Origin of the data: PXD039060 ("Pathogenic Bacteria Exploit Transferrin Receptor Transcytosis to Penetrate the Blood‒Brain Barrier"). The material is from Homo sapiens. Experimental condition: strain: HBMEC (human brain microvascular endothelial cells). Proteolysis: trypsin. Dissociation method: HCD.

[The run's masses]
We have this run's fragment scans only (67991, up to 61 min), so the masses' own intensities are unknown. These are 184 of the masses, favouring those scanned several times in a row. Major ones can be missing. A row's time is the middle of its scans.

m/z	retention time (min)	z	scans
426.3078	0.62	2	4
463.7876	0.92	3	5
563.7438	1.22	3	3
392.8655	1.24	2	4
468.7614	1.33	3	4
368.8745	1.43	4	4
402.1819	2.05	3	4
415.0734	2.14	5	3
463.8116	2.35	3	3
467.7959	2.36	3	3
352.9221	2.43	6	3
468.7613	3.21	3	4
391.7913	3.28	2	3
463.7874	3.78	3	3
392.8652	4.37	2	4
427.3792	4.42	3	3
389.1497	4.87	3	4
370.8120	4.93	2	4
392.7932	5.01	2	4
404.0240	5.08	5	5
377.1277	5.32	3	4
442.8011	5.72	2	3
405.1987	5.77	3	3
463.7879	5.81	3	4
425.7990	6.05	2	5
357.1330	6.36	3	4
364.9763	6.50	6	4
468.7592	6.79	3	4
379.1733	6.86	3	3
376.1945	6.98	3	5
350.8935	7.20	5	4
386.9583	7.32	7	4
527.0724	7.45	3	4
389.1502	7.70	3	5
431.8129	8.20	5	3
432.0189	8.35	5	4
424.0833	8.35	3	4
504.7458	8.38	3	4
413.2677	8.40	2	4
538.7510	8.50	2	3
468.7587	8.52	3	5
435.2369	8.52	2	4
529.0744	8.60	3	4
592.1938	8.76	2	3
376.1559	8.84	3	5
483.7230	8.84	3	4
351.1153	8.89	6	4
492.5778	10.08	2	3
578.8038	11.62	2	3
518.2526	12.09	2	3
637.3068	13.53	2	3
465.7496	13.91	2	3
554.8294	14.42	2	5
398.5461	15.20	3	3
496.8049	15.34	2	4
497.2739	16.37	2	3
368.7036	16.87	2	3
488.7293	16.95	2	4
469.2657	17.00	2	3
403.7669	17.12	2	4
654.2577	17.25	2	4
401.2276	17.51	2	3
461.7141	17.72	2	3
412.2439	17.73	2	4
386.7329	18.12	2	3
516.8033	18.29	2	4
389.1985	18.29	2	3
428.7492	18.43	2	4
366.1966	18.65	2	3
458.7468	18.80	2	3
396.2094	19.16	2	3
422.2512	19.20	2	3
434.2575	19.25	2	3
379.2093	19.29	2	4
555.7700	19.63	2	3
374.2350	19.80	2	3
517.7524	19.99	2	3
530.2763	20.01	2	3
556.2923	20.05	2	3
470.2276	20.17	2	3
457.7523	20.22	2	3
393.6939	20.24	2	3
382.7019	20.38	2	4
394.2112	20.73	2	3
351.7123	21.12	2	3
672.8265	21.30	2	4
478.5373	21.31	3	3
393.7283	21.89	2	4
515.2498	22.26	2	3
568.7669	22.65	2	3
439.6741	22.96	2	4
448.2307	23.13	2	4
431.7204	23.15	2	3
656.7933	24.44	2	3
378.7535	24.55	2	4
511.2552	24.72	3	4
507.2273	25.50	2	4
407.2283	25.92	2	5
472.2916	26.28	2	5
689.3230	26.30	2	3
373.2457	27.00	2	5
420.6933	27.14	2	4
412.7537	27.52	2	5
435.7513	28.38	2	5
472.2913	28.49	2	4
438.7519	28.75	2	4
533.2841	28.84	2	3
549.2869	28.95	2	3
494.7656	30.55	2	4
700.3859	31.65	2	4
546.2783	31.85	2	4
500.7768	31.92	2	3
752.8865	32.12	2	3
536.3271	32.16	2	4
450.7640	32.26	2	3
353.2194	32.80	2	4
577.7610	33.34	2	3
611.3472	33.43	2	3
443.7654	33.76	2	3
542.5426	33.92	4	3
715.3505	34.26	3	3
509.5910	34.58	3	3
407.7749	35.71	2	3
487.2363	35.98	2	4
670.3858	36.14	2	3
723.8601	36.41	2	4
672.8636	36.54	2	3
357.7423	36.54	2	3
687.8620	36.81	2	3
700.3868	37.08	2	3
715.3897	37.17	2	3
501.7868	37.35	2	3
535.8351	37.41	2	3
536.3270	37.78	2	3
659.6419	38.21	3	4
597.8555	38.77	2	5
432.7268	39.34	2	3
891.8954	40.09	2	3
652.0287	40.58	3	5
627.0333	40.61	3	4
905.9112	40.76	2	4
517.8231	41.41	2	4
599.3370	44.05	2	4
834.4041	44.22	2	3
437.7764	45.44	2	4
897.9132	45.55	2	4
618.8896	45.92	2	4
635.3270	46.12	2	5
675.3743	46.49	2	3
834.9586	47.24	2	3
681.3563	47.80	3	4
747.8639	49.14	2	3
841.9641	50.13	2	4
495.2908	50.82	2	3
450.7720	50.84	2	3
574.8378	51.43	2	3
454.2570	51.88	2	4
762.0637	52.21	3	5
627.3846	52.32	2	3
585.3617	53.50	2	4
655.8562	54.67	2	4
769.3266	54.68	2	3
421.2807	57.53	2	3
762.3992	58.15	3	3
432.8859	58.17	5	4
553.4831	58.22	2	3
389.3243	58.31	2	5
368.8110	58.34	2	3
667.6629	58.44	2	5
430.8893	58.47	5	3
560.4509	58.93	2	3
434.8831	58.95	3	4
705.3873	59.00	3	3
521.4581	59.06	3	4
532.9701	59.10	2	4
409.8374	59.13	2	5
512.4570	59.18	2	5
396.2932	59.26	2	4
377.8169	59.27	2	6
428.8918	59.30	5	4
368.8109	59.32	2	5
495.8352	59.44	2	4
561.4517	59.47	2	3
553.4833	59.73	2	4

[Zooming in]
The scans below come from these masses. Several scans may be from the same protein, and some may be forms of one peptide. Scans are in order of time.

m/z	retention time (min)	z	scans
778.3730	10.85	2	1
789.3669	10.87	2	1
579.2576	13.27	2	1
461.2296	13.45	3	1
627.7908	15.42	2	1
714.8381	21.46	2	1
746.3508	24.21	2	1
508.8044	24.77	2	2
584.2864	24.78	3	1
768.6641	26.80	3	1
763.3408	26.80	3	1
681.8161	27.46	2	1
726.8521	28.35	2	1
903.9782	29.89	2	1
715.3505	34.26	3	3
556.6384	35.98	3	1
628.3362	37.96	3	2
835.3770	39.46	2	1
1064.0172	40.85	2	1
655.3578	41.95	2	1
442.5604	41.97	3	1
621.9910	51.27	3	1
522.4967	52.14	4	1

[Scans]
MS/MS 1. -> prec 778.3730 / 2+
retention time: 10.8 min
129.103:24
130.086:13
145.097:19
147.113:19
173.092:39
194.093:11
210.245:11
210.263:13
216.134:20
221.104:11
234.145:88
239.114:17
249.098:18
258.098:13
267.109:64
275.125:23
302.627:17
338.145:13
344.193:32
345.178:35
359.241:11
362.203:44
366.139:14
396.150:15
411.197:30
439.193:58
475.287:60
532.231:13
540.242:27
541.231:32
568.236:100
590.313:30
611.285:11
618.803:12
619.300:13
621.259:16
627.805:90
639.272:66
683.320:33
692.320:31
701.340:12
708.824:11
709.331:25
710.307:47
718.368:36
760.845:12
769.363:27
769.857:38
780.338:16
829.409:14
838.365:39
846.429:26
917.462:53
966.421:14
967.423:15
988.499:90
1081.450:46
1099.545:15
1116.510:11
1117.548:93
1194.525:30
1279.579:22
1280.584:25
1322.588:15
Assigned peaks: 147.113 y1 | 234.145 y2 | 362.203 y3 | 475.287 y4 | 590.313 y5 | 718.368 y6 | 846.429 y7 | 917.462 y8 | 988.499 y9 | 1117.548 y10 | 627.805 y11^2+ | 692.320 y12^2+ | 173.092 b2 | 439.193 b4 | 568.236 b5 | 639.272 b6 | 710.307 b7 | 838.365 b8 | 966.421 b9 | 1081.450 b10 | 541.231 b10^2+ | 1194.525 b11 | 1322.588 b12 | 129.103 y1-18 | 130.086 y1-17 | 216.134 y2-18 | 344.193 y3-18 | 345.178 y3-17 | 701.340 y6-17 | 829.409 y7-17 | 1099.545 y10-18 | 618.803 y11-18^2+ | 619.300 y11-17^2+ | 683.320 y12-18^2+ | 621.259 b6-18 | 532.231 b10-18^2+ | 145.097 a2 | 411.197 a4 | 540.242 a5 | 769.363 p-18^2+ | 769.857 p-17^2+ | 239.114 int EH-28 | 249.098 int EH-18 | 267.109 int EH | 338.145 int AEH | 396.150 int EHE | 967.423 b9 iso1
Best match: TAEHEAAQQDLQSK
P(correct): 99%
Protein: Kinectin (KTN1, Q86UP2)

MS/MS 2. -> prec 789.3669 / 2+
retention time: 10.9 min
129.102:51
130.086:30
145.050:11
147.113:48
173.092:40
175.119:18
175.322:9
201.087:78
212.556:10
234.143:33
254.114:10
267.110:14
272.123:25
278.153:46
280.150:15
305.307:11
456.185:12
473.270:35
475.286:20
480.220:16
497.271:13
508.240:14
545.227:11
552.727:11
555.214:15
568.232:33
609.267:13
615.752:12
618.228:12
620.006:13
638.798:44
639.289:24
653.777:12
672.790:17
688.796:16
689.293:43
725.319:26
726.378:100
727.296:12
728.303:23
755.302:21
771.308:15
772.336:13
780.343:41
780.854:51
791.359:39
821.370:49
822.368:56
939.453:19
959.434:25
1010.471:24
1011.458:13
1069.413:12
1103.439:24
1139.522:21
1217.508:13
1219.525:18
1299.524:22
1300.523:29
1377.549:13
Against scan 1, the neutral mass is about 21.99 Da heavier. The peaks in common include that scan's b2, b5, y1, y2 and y4. Shifted by that mass, divided by the ion's charge: that scan's b10 to 1103.439, y8 to 939.453, y9 to 1010.471, y10 to 1139.522, y11^2+ to 638.798.
Assigned peaks: 147.113 y1 | 234.143 y2 | 475.286 y4 | 939.453 y8 | 1010.471 y9 | 1139.522 y10 | 638.798 y11^2+ | 173.092 b2 | 568.232 b5 | 1103.439 b10 | 672.790 b12^2+ | 129.102 y1-18 | 130.086 y1-17 | 780.343 p-18^2+ | 780.854 p-17^2+ | 254.114 int EAA-18 | 272.123 int EAA
Best match: TAEHEAAQQDLQSK and a sodium ion in place of a proton (+21.982 Da), position not fixed by the fragments
P(correct): 90%
Protein: Kinectin (KTN1, Q86UP2)

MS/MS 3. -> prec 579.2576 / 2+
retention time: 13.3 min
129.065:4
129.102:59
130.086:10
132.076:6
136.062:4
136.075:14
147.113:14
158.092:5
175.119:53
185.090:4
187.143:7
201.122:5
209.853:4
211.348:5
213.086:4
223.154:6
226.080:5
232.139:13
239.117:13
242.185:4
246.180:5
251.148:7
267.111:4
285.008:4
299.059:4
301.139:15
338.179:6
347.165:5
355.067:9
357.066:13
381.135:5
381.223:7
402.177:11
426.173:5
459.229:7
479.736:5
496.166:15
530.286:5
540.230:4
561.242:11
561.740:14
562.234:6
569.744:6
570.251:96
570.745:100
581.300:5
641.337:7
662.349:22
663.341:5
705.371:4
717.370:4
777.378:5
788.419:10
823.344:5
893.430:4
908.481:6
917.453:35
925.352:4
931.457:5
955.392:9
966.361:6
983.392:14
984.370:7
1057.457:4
Assigned peaks: none
Best match: no reliable match

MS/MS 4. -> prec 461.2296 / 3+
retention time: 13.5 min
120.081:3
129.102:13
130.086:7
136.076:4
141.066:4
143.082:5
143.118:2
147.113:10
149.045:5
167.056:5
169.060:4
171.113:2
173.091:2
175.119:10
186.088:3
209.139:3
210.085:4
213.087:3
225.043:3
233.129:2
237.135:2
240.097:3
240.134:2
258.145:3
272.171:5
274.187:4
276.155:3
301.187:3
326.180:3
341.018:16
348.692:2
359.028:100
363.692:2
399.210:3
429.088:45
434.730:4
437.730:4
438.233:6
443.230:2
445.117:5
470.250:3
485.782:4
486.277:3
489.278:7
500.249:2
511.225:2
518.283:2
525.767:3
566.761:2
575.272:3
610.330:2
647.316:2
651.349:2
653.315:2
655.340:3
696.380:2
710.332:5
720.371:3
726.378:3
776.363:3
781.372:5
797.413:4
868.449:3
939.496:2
Assigned peaks: 147.113 y1 | 276.155 y2 | 518.283 y4 | 655.340 y5 | 726.378 y6 | 363.692 y6^2+ | 797.413 y7 | 399.210 y7^2+ | 868.449 y8 | 434.730 y8^2+ | 939.496 y9 | 470.250 y9^2+ | 186.088 b2 | 129.102 y1-18 | 130.086 y1-17 | 258.145 y2-18 | 525.767 y10-17^2+ | 647.316 y12-17^2+ | 169.060 b2-17
Best match: ANEQAAAAHELEK
P(correct): 99%
Protein: Kinectin (KTN1, Q86UP2)

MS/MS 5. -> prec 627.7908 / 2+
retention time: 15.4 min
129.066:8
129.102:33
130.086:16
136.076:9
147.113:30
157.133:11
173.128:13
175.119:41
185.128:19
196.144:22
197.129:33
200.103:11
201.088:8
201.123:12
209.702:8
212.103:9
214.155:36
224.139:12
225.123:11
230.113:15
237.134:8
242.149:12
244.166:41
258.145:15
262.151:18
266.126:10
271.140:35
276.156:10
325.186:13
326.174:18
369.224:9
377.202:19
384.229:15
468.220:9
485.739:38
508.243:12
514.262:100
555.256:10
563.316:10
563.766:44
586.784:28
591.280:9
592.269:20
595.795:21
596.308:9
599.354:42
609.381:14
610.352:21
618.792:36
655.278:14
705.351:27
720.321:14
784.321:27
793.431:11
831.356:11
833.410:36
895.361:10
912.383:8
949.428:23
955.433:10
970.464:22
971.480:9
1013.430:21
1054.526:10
Assigned peaks: 147.113 y1 | 276.156 y2 | 377.202 y3 | 508.243 y4 | 655.278 y5 | 784.321 y6 | 912.383 y7 | 1013.430 y8 | 563.766 y9^2+ | 242.149 b2 | 129.102 y1-18 | 130.086 y1-17 | 258.145 y2-18 | 591.280 y5-64 | 720.321 y6-64 | 895.361 y7-17 | 949.428 y8-64 | 224.139 b2-18 | 225.123 b2-17 | 325.186 b3-18 | 326.174 b3-17 | 214.155 a2 | 618.792 p-18^2+
Best match: QLTQEM(ox)MTEK
P(correct): 95%
Protein: Kinectin (KTN1, Q86UP2)

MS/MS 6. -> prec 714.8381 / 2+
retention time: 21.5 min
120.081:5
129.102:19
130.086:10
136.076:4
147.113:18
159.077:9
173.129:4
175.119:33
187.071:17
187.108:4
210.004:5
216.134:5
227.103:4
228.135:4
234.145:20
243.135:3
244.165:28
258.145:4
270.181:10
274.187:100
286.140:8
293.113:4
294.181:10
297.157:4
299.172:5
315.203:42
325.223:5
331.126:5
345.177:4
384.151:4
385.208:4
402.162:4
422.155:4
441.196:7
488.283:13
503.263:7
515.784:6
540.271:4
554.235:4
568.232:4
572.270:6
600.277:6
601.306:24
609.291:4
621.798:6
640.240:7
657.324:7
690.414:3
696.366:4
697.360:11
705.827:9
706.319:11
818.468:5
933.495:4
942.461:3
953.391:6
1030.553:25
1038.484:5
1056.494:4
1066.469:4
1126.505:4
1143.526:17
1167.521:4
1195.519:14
Assigned peaks: none
Best match: no reliable match

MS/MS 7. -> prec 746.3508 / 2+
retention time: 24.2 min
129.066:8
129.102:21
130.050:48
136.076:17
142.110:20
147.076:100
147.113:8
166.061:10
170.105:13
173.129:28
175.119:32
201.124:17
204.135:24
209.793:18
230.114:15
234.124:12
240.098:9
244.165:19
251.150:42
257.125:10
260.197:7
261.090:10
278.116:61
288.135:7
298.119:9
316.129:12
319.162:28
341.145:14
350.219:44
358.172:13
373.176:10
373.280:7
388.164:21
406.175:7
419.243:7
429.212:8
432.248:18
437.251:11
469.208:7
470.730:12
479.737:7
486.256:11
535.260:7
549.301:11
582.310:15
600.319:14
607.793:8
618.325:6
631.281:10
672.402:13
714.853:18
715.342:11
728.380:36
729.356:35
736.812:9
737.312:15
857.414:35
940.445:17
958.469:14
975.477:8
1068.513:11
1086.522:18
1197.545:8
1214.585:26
Assigned peaks: 147.076 y1 | 278.116 y2 | 406.175 y3 | 251.150 b2 | 350.219 b3 | 437.251 b4 | 600.319 b5 | 728.380 b6 | 857.414 b7 | 429.212 b7^2+ | 958.469 b8 | 479.737 b8^2+ | 1086.522 b9 | 1214.585 b10 | 607.793 b10^2+ | 129.066 y1-18 | 130.050 y1-17 | 261.090 y2-17 | 388.164 y3-18 | 419.243 b4-18 | 582.310 b5-18 | 940.445 b8-18 | 470.730 b8-18^2+ | 1068.513 b9-18 | 1197.545 b10-17 | 230.114 int TQ | 257.125 int QQ | 358.172 int TQQ | 136.076 imm Y
Best match: IHVSYQETQQMQ
P(correct): 99%
Protein: Kinectin (KTN1, Q86UP2)

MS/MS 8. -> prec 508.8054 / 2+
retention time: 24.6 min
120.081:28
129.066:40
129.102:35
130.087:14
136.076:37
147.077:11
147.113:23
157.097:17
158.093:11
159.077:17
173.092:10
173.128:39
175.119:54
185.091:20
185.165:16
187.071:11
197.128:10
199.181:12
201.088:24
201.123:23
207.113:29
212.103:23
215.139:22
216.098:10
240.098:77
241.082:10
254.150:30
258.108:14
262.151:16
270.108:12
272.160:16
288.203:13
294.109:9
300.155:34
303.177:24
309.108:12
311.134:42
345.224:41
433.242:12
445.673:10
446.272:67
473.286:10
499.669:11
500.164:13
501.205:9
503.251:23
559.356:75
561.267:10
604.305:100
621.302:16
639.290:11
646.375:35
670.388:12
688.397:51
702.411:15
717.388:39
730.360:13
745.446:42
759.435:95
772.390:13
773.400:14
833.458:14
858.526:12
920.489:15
Assigned peaks: 147.113 y1 | 646.375 y5 | 745.446 y6 | 858.526 y7 | 473.286 y8^2+ | 159.077 b2 | 272.160 b3 | 129.102 y1-18 | 130.087 y1-17 | 254.150 b3-18
Best match: ASLVEELKK
P(correct): 85%
Other possibilities: something unlisted [15%]
Protein: Kinectin (KTN1, Q86UP2)

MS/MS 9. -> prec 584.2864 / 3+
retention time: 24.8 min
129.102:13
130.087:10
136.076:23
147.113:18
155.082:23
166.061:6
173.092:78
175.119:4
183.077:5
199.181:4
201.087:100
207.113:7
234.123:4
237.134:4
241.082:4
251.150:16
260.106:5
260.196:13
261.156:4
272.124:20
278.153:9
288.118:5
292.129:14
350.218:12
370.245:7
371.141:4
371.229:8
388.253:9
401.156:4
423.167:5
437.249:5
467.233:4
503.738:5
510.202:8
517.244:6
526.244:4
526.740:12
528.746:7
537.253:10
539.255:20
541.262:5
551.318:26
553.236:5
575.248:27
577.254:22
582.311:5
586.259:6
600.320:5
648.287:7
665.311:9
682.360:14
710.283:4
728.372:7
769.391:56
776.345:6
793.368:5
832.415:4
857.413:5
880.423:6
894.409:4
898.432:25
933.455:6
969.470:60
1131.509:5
Against scan 7, the neutral mass is about 259.15 Da heavier. The peaks in common include scan 7's b2, b3, b4, b6 and b7. Moved by the same mass: that scan's y2 to 537.253 (y4 here), y3 to 665.311 (y5 here).
Assigned peaks: 147.113 y1 | 278.153 y2 | 537.253 y4 | 665.311 y5 | 793.368 y6 | 894.409 y7 | 251.150 b2 | 350.218 b3 | 437.249 b4 | 728.372 b6 | 857.413 b7 | 129.102 y1-18 | 130.087 y1-17 | 648.287 y5-17 | 776.345 y6-17 | 136.076 imm Y
Best match: IHVSYQETQQMQMK
P(correct): 90%
Protein: Kinectin (KTN1, Q86UP2)
Apparently also in the isolation window: AEAESMYQIK [z=2] - 201.087 b2 | 260.196 y2 | 272.124 b3 | 388.253 y3 | 551.318 y4 | 682.360 y5 | 769.391 y6 | 898.432 y7 | 969.470 y8

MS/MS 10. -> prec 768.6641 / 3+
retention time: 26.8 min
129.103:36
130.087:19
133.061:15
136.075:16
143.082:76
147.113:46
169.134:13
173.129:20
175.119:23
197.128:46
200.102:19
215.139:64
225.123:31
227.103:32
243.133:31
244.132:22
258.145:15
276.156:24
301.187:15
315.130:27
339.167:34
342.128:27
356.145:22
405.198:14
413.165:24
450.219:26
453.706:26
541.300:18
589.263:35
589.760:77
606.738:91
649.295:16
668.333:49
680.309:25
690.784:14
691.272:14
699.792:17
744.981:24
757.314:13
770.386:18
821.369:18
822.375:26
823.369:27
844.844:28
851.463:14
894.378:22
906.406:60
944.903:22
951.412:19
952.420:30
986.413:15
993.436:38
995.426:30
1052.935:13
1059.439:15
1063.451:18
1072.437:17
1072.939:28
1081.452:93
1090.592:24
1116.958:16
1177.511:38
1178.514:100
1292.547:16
Assigned peaks: 147.113 y1 | 276.156 y2 | 450.219 y4 | 680.309 y6 | 906.406 y8 | 453.706 y8^2+ | 993.436 y9 | 844.844 y15^2+ | 894.378 y16^2+ | 944.903 y17^2+ | 995.426 y18^2+ | 1052.935 y19^2+ | 1081.452 y20^2+ | 744.981 y21^3+ | 143.082 b2 | 200.102 b3 | 315.130 b4 | 129.103 y1-18 | 130.087 y1-17 | 258.145 y2-18 | 986.413 y18-18^2+ | 1072.437 y20-18^2+ | 1072.939 y20-17^2+
Best match: AAGDTTVIENSDVSPETESSEK plus a calcium ion in place of two protons (+37.947 Da), site not determined
P(correct): 90%
Protein: Kinectin (KTN1, Q86UP2)

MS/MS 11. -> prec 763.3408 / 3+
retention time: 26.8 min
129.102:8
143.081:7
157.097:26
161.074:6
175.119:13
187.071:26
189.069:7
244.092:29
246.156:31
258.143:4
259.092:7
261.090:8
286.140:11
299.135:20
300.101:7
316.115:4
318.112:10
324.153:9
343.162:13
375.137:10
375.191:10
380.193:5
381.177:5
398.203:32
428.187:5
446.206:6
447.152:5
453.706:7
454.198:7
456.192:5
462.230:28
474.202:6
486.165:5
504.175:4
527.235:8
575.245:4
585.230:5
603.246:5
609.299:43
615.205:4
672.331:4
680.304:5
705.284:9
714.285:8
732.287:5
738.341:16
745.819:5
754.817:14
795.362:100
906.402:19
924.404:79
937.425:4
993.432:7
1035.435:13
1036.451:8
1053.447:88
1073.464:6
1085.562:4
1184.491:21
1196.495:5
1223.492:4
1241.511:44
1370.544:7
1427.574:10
Assigned peaks: 680.304 y6 | 906.402 y8 | 453.706 y8^2+ | 993.432 y9 | 1073.464 y20^2+ | 143.081 b2 | 1196.495 b12 | 129.102 y1-18 | 258.143 y2-18 | 1036.451 y19-17^2+
Best match: AAGDTTVIENSDVSPETESSEK and a sodium ion in place of a proton (+21.982 Da), position not fixed by the fragments
P(correct): 40%
Other possibilities: something unlisted [60%]
Protein: Kinectin (KTN1, Q86UP2), if the peptide is right

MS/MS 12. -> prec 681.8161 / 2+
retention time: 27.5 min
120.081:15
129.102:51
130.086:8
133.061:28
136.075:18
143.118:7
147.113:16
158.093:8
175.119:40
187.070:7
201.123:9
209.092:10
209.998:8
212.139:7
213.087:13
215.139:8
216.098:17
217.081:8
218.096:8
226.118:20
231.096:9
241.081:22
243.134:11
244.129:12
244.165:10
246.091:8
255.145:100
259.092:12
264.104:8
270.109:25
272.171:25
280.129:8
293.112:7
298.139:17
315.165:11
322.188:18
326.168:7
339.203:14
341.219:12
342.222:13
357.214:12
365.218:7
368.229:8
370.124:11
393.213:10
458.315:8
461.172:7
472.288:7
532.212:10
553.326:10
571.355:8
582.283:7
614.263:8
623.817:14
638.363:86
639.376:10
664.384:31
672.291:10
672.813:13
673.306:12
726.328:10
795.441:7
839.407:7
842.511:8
Assigned peaks: 133.061 y1 | 264.104 y2 | 259.092 b2 | 315.165 b5^2+ | 246.091 y2-18 | 241.081 b2-18 | 370.124 b3-18 | 726.328 b6-18 | 839.407 b7-18 | 231.096 a2 | 672.813 p-18^2+ | 673.306 p-17^2+
Best match: EEELKDIQNMN
P(correct): 65%
Other possibilities: something unlisted [35%]
Protein: Kinectin (KTN1, Q86UP2), if the peptide is right

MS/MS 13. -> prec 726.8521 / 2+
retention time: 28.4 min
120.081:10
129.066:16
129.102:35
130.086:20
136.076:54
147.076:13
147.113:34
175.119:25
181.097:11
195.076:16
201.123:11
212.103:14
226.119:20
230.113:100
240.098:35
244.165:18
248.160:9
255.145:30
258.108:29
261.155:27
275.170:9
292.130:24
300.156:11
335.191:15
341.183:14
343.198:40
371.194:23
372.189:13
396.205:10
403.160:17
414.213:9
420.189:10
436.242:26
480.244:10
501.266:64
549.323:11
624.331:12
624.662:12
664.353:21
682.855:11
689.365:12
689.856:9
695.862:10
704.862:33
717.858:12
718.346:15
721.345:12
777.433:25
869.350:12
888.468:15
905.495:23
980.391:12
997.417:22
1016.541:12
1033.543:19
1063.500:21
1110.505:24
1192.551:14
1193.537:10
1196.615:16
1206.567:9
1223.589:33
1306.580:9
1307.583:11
Assigned peaks: 147.113 y1 | 261.155 y2 | 869.350 y7 | 997.417 y8 | 1110.505 y9 | 1223.589 y10 | 230.113 b2 | 343.198 b3 | 721.345 b6 | 1063.500 b9 | 1192.551 b10 | 1306.580 b11 | 129.102 y1-18 | 130.086 y1-17 | 372.189 y3-18 | 980.391 y8-17 | 1206.567 y10-17 | 212.103 b2-18 | 1307.583 b11 iso1
Best match: TQLLQDVQDENK + a sodium ion in place of a proton (+21.982 Da) (site open)
P(correct): 90%
Protein: Kinectin (KTN1, Q86UP2)

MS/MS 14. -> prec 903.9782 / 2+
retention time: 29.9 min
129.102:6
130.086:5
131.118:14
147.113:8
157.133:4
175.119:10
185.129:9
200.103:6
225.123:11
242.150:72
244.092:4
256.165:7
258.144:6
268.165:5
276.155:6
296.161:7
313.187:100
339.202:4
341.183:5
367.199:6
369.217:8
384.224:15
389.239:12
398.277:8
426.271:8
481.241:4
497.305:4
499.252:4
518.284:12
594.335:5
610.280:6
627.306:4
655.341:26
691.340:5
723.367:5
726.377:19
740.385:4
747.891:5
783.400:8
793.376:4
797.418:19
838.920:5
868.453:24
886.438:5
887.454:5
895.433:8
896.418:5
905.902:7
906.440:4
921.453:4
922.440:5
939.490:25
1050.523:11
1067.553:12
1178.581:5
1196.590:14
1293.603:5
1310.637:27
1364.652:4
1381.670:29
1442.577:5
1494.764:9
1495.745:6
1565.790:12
Relative to scan 4, this peptide measures about 425.27 Da heavier. Shared peaks include scan 4's y1, y2, y4, y5, y6 and y7.
Assigned peaks: 147.113 y1 | 276.155 y2 | 389.239 y3 | 518.284 y4 | 655.341 y5 | 726.377 y6 | 797.418 y7 | 1067.553 y10 | 1196.590 y11 | 1310.637 y12 | 1381.670 y13 | 691.340 y13^2+ | 1494.764 y14 | 1565.790 y15 | 783.400 y15^2+ | 242.150 b2 | 313.187 b3 | 426.271 b4 | 497.305 b5 | 868.453 b8 | 939.490 b9 | 129.102 y1-18 | 130.086 y1-17 | 258.144 y2-18 | 1050.523 y10-17 | 1178.581 y11-18 | 1293.603 y12-17 | 1364.652 y13-17 | 838.920 y16-17^2+ | 225.123 b2-17 | 296.161 b3-17 | 723.367 b7-17 | 398.277 a4 | 157.133 int AL-28 | 185.129 int AL | 200.103 int QA | 244.092 int NE | 256.165 int ALA | 384.224 int QALA
Best match: LQALANEQAAAAHELEK
P(correct): 99%
Protein: Kinectin (KTN1, Q86UP2)

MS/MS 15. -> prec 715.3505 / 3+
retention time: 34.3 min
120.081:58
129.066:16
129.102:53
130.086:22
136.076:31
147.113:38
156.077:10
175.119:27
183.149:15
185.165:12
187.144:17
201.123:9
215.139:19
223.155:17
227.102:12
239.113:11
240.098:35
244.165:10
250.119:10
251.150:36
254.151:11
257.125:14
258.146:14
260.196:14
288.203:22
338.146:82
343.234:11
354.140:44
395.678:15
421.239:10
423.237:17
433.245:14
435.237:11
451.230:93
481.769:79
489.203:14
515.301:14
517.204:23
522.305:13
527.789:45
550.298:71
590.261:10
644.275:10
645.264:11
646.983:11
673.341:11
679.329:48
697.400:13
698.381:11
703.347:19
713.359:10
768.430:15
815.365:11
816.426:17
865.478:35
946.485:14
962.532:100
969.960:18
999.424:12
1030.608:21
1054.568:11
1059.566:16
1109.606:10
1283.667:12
Assigned peaks: 147.113 y1 | 260.196 y2 | 187.144 y3^2+ | 768.430 y6 | 865.478 y7 | 433.245 y7^2+ | 962.532 y8 | 481.769 y8^2+ | 1109.606 y9 | 1283.667 y11 | 257.125 b2 | 129.102 y1-18 | 130.086 y1-17 | 239.113 b2-18 | 240.098 b2-17 | 354.140 b3-17 | 517.204 b4-17 | 644.275 b5-18 | 645.264 b5-17 | 590.261 int PPHEE | 120.081 imm F | 136.076 imm Y
Best match: QQNYQQASSFPPHEELLK
P(correct): 90%
Protein: Kinectin (KTN1, Q86UP2)

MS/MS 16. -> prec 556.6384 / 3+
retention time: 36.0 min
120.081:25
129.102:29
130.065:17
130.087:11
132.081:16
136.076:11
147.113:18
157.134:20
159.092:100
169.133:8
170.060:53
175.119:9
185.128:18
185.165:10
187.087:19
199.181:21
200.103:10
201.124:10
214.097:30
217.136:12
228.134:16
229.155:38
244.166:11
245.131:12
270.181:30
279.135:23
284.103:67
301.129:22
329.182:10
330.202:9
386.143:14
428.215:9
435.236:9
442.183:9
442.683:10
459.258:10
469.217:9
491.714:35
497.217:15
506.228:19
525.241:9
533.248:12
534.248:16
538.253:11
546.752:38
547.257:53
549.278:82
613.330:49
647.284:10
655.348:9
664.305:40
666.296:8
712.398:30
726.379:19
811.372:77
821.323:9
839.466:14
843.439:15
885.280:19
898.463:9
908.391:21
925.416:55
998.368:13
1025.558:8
Assigned peaks: 147.113 y1 | 655.348 y5 | 726.379 y6 | 839.466 y7 | 1025.558 y9 | 185.128 b2 | 129.102 y1-18 | 130.087 y1-17 | 157.134 a2
Best match: IAAQTSASVLAEELHK
P(correct): 90%
Protein: Kinectin (KTN1, Q86UP2)

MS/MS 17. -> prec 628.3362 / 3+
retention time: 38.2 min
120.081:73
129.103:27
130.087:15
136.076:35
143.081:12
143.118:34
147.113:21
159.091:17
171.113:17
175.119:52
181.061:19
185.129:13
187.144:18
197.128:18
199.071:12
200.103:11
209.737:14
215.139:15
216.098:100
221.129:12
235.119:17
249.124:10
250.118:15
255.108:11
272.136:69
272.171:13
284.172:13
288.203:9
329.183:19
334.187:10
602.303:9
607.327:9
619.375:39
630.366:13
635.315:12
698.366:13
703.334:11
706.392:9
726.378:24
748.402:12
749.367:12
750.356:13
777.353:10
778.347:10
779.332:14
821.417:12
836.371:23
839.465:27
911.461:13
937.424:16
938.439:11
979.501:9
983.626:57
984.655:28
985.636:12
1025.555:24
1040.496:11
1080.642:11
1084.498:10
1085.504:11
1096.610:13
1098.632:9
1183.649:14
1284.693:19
Relative to scan 16, the neutral mass is about 215.09 Da heavier. The peaks in common include that scan's y1, y6, y7 and y9.
Assigned peaks: 147.113 y1 | 284.172 y2 | 726.378 y6 | 839.465 y7 | 1025.555 y9 | 1096.610 y10 | 1183.649 y11 | 1284.693 y12 | 216.098 b2 | 329.183 b3 | 129.103 y1-18 | 130.087 y1-17 | 698.366 y13-17^2+ | 199.071 b2-17
Best match: SQIAAQTSASVLAEELHK
P(correct): 99%
Protein: Kinectin (KTN1, Q86UP2)

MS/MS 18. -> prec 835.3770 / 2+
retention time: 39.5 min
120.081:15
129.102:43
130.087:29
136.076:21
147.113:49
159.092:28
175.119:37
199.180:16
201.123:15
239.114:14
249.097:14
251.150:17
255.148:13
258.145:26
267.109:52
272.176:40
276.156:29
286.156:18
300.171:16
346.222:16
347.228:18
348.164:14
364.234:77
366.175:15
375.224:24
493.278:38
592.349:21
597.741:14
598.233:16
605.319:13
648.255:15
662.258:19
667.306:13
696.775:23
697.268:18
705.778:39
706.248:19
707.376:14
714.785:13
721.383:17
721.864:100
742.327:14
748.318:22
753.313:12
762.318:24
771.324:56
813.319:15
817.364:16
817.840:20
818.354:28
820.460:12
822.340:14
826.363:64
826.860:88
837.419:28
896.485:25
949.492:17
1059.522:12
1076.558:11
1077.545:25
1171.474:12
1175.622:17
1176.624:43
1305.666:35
Assigned peaks: none
Best match: no confident match

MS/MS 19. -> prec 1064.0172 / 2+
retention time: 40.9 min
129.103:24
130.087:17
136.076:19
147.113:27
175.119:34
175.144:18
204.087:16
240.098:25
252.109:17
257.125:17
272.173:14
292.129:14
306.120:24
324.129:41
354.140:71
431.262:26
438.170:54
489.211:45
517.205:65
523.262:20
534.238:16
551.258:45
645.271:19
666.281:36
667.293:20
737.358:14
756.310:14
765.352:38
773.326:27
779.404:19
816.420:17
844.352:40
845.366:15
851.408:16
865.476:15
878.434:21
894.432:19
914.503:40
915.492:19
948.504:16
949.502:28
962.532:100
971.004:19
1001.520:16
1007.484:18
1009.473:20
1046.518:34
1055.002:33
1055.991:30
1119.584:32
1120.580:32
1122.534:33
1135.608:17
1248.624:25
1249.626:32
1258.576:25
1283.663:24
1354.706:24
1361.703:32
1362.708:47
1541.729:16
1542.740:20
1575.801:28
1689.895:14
Relative to scan 15, the neutral mass is about 17.01 Da lighter. The peaks in common include scan 15's y1, y7, y8 and y11.
Assigned peaks: 147.113 y1 | 865.476 y7 | 962.532 y8 | 1283.663 y11 | 1354.706 y12 | 240.098 b2 | 354.140 b3 | 517.205 b4 | 773.326 b6 | 844.352 b7 | 129.103 y1-18 | 130.087 y1-17 | 878.434 y15-18^2+ | 489.211 a4 | 1055.002 p-18^2+ | 136.076 imm Y
Best match: (pyro)-QQNYQQASSFPPHEELLK
P(correct): 99%
Protein: Kinectin (KTN1, Q86UP2)

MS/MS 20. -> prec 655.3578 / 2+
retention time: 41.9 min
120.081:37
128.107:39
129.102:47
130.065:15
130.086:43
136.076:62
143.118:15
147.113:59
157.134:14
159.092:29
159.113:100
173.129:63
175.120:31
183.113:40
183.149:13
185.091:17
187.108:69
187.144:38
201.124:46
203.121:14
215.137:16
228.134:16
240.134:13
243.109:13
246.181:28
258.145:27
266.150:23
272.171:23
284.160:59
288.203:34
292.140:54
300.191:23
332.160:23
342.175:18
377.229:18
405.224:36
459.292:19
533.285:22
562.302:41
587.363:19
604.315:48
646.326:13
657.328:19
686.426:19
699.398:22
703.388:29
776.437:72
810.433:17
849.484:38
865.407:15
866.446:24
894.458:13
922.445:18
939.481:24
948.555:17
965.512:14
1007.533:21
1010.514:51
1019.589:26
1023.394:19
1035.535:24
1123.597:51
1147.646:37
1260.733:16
Assigned peaks: 147.113 y1 | 810.433 y7 | 939.481 y8 | 1010.514 y9 | 1123.597 y10 | 562.302 y10^2+ | 187.108 b2 | 300.191 b3 | 922.445 b9 | 1035.535 b10 | 129.102 y1-18 | 130.086 y1-17 | 258.145 y2-17 | 159.113 a2 | 894.458 a9 | 1007.533 a10
Best match: SVLAETEGILQK with a sodium ion in place of a proton (+21.982 Da); the site is not settled
P(correct): 90%
Protein: Kinectin (KTN1, Q86UP2)

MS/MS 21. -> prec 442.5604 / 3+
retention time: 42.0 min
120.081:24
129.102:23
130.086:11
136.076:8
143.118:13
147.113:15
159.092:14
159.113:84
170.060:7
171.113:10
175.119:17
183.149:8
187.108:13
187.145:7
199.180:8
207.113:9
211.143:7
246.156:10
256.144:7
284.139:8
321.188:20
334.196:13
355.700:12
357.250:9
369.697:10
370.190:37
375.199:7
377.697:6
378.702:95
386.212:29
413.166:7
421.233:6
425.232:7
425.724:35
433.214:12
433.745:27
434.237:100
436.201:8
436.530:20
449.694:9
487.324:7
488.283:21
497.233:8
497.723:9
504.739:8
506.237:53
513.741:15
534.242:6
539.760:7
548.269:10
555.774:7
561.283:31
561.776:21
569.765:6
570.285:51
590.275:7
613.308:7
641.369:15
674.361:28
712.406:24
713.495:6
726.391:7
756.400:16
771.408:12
Assigned peaks: none
Best match: no peptide assigned

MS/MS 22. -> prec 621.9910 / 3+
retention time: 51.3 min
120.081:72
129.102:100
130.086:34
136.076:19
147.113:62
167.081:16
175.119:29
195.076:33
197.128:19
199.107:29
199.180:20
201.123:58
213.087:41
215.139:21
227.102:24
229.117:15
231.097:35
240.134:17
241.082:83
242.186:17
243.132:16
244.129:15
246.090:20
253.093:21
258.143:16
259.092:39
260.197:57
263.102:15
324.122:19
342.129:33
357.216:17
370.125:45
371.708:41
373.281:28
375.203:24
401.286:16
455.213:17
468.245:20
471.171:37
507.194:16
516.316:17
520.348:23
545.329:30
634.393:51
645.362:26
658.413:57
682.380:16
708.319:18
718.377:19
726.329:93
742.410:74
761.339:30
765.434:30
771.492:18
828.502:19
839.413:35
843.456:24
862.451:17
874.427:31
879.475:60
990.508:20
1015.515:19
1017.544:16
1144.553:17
Assigned peaks: 147.113 y1 | 260.197 y2 | 373.281 y3 | 520.348 y4 | 634.393 y5 | 765.434 y6 | 879.475 y7 | 682.380 y11^2+ | 259.092 b2 | 129.102 y1-18 | 130.086 y1-17 | 242.186 y2-18 | 862.451 y7-17 | 990.508 y8-17 | 241.082 b2-18 | 370.125 b3-18 | 726.329 b6-18 | 839.413 b7-18 | 231.097 a2 | 357.216 int LKD | 375.203 int NFL | 120.081 imm F
Best match: EEELKDIQNMNFLLK
P(correct): 99%
Protein: Kinectin (KTN1, Q86UP2)

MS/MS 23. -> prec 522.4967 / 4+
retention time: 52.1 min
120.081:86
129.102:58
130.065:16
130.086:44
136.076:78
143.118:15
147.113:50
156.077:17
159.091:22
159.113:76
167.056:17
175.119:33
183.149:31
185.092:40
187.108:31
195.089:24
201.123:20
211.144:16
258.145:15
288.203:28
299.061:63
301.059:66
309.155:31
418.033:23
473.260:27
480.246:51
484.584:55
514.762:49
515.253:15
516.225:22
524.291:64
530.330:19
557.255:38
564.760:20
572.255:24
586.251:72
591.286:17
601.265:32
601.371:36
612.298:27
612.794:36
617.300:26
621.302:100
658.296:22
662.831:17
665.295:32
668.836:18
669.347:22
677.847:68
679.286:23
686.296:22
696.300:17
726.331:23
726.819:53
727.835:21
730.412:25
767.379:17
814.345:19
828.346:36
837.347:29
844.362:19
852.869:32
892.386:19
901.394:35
Assigned peaks: 147.113 y1 | 480.246 y4 | 617.300 y5 | 309.155 y5^2+ | 852.869 y14^2+ | 901.394 y15^2+ | 601.265 y15^3+ | 187.108 b2 | 129.102 y1-18 | 130.086 y1-17 | 258.145 y2-18 | 130.065 y2-17^2+ | 844.362 y14-17^2+ | 892.386 y15-18^2+ | 159.113 a2 | 120.081 imm F | 136.076 imm Y | 159.091 imm W
Best match: VSVPSNLSYGEWLHGFEK with a calcium ion in place of two protons (+37.947 Da) (unlocalised)
P(correct): 40%
Other possibilities: something unlisted [60%]
Protein: Kinectin (KTN1, Q86UP2), if the peptide is right

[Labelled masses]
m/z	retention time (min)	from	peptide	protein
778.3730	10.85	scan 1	TAEHEAAQQDLQSK	KTN1
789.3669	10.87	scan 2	TAEHEAAQQDLQSK with a sodium ion in place of a proton (+21.982 Da) (unlocalised)	KTN1
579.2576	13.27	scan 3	unlabelled	-
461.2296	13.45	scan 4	ANEQAAAAHELEK	KTN1
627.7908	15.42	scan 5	QLTQEM(ox)MTEK	KTN1
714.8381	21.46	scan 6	unlabelled	-
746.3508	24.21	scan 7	IHVSYQETQQMQ	KTN1
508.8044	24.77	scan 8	ASLVEELKK	KTN1
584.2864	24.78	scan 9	IHVSYQETQQMQMK	KTN1
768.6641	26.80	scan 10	AAGDTTVIENSDVSPETESSEK plus a calcium ion in place of two protons (+37.947 Da), site not determined	KTN1
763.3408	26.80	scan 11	AAGDTTVIENSDVSPETESSEK plus a sodium ion in place of a proton (+21.982 Da), site not determined (only a guess)	KTN1, if the peptide is right
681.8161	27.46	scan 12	EEELKDIQNMN (uncertain)	KTN1, if the peptide is right
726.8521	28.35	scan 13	TQLLQDVQDENK plus a sodium ion in place of a proton (+21.982 Da), site not determined	KTN1
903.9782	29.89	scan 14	LQALANEQAAAAHELEK	KTN1
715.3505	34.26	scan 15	QQNYQQASSFPPHEELLK	KTN1
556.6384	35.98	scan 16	IAAQTSASVLAEELHK	KTN1
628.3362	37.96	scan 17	SQIAAQTSASVLAEELHK	KTN1
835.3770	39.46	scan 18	unlabelled	-
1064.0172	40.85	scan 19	(pyro)-QQNYQQASSFPPHEELLK	KTN1
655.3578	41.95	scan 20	SVLAETEGILQK with a sodium ion in place of a proton (+21.982 Da) (unlocalised)	KTN1
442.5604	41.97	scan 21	unlabelled	-
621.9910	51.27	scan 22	EEELKDIQNMNFLLK	KTN1
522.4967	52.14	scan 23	VSVPSNLSYGEWLHGFEK and a calcium ion in place of two protons (+37.947 Da), position not fixed by the fragments (only a guess)	KTN1, if the peptide is right

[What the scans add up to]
- Scans 1, 2, 4, 5, 7, 8, 9, 10, 13, 14, 15, 16, 17, 19, 20 and 22: 14 peptides of Kinectin (KTN1, Q86UP2). These scans cover residues 357-366, 394-407, 508-521, 590-607, 634-648, 654-670, 793-801, 960-971, 982-999, 1141-1152 and 1300-1321 of its 1357 residues. Scans 11, 12 and 23 may belong here too.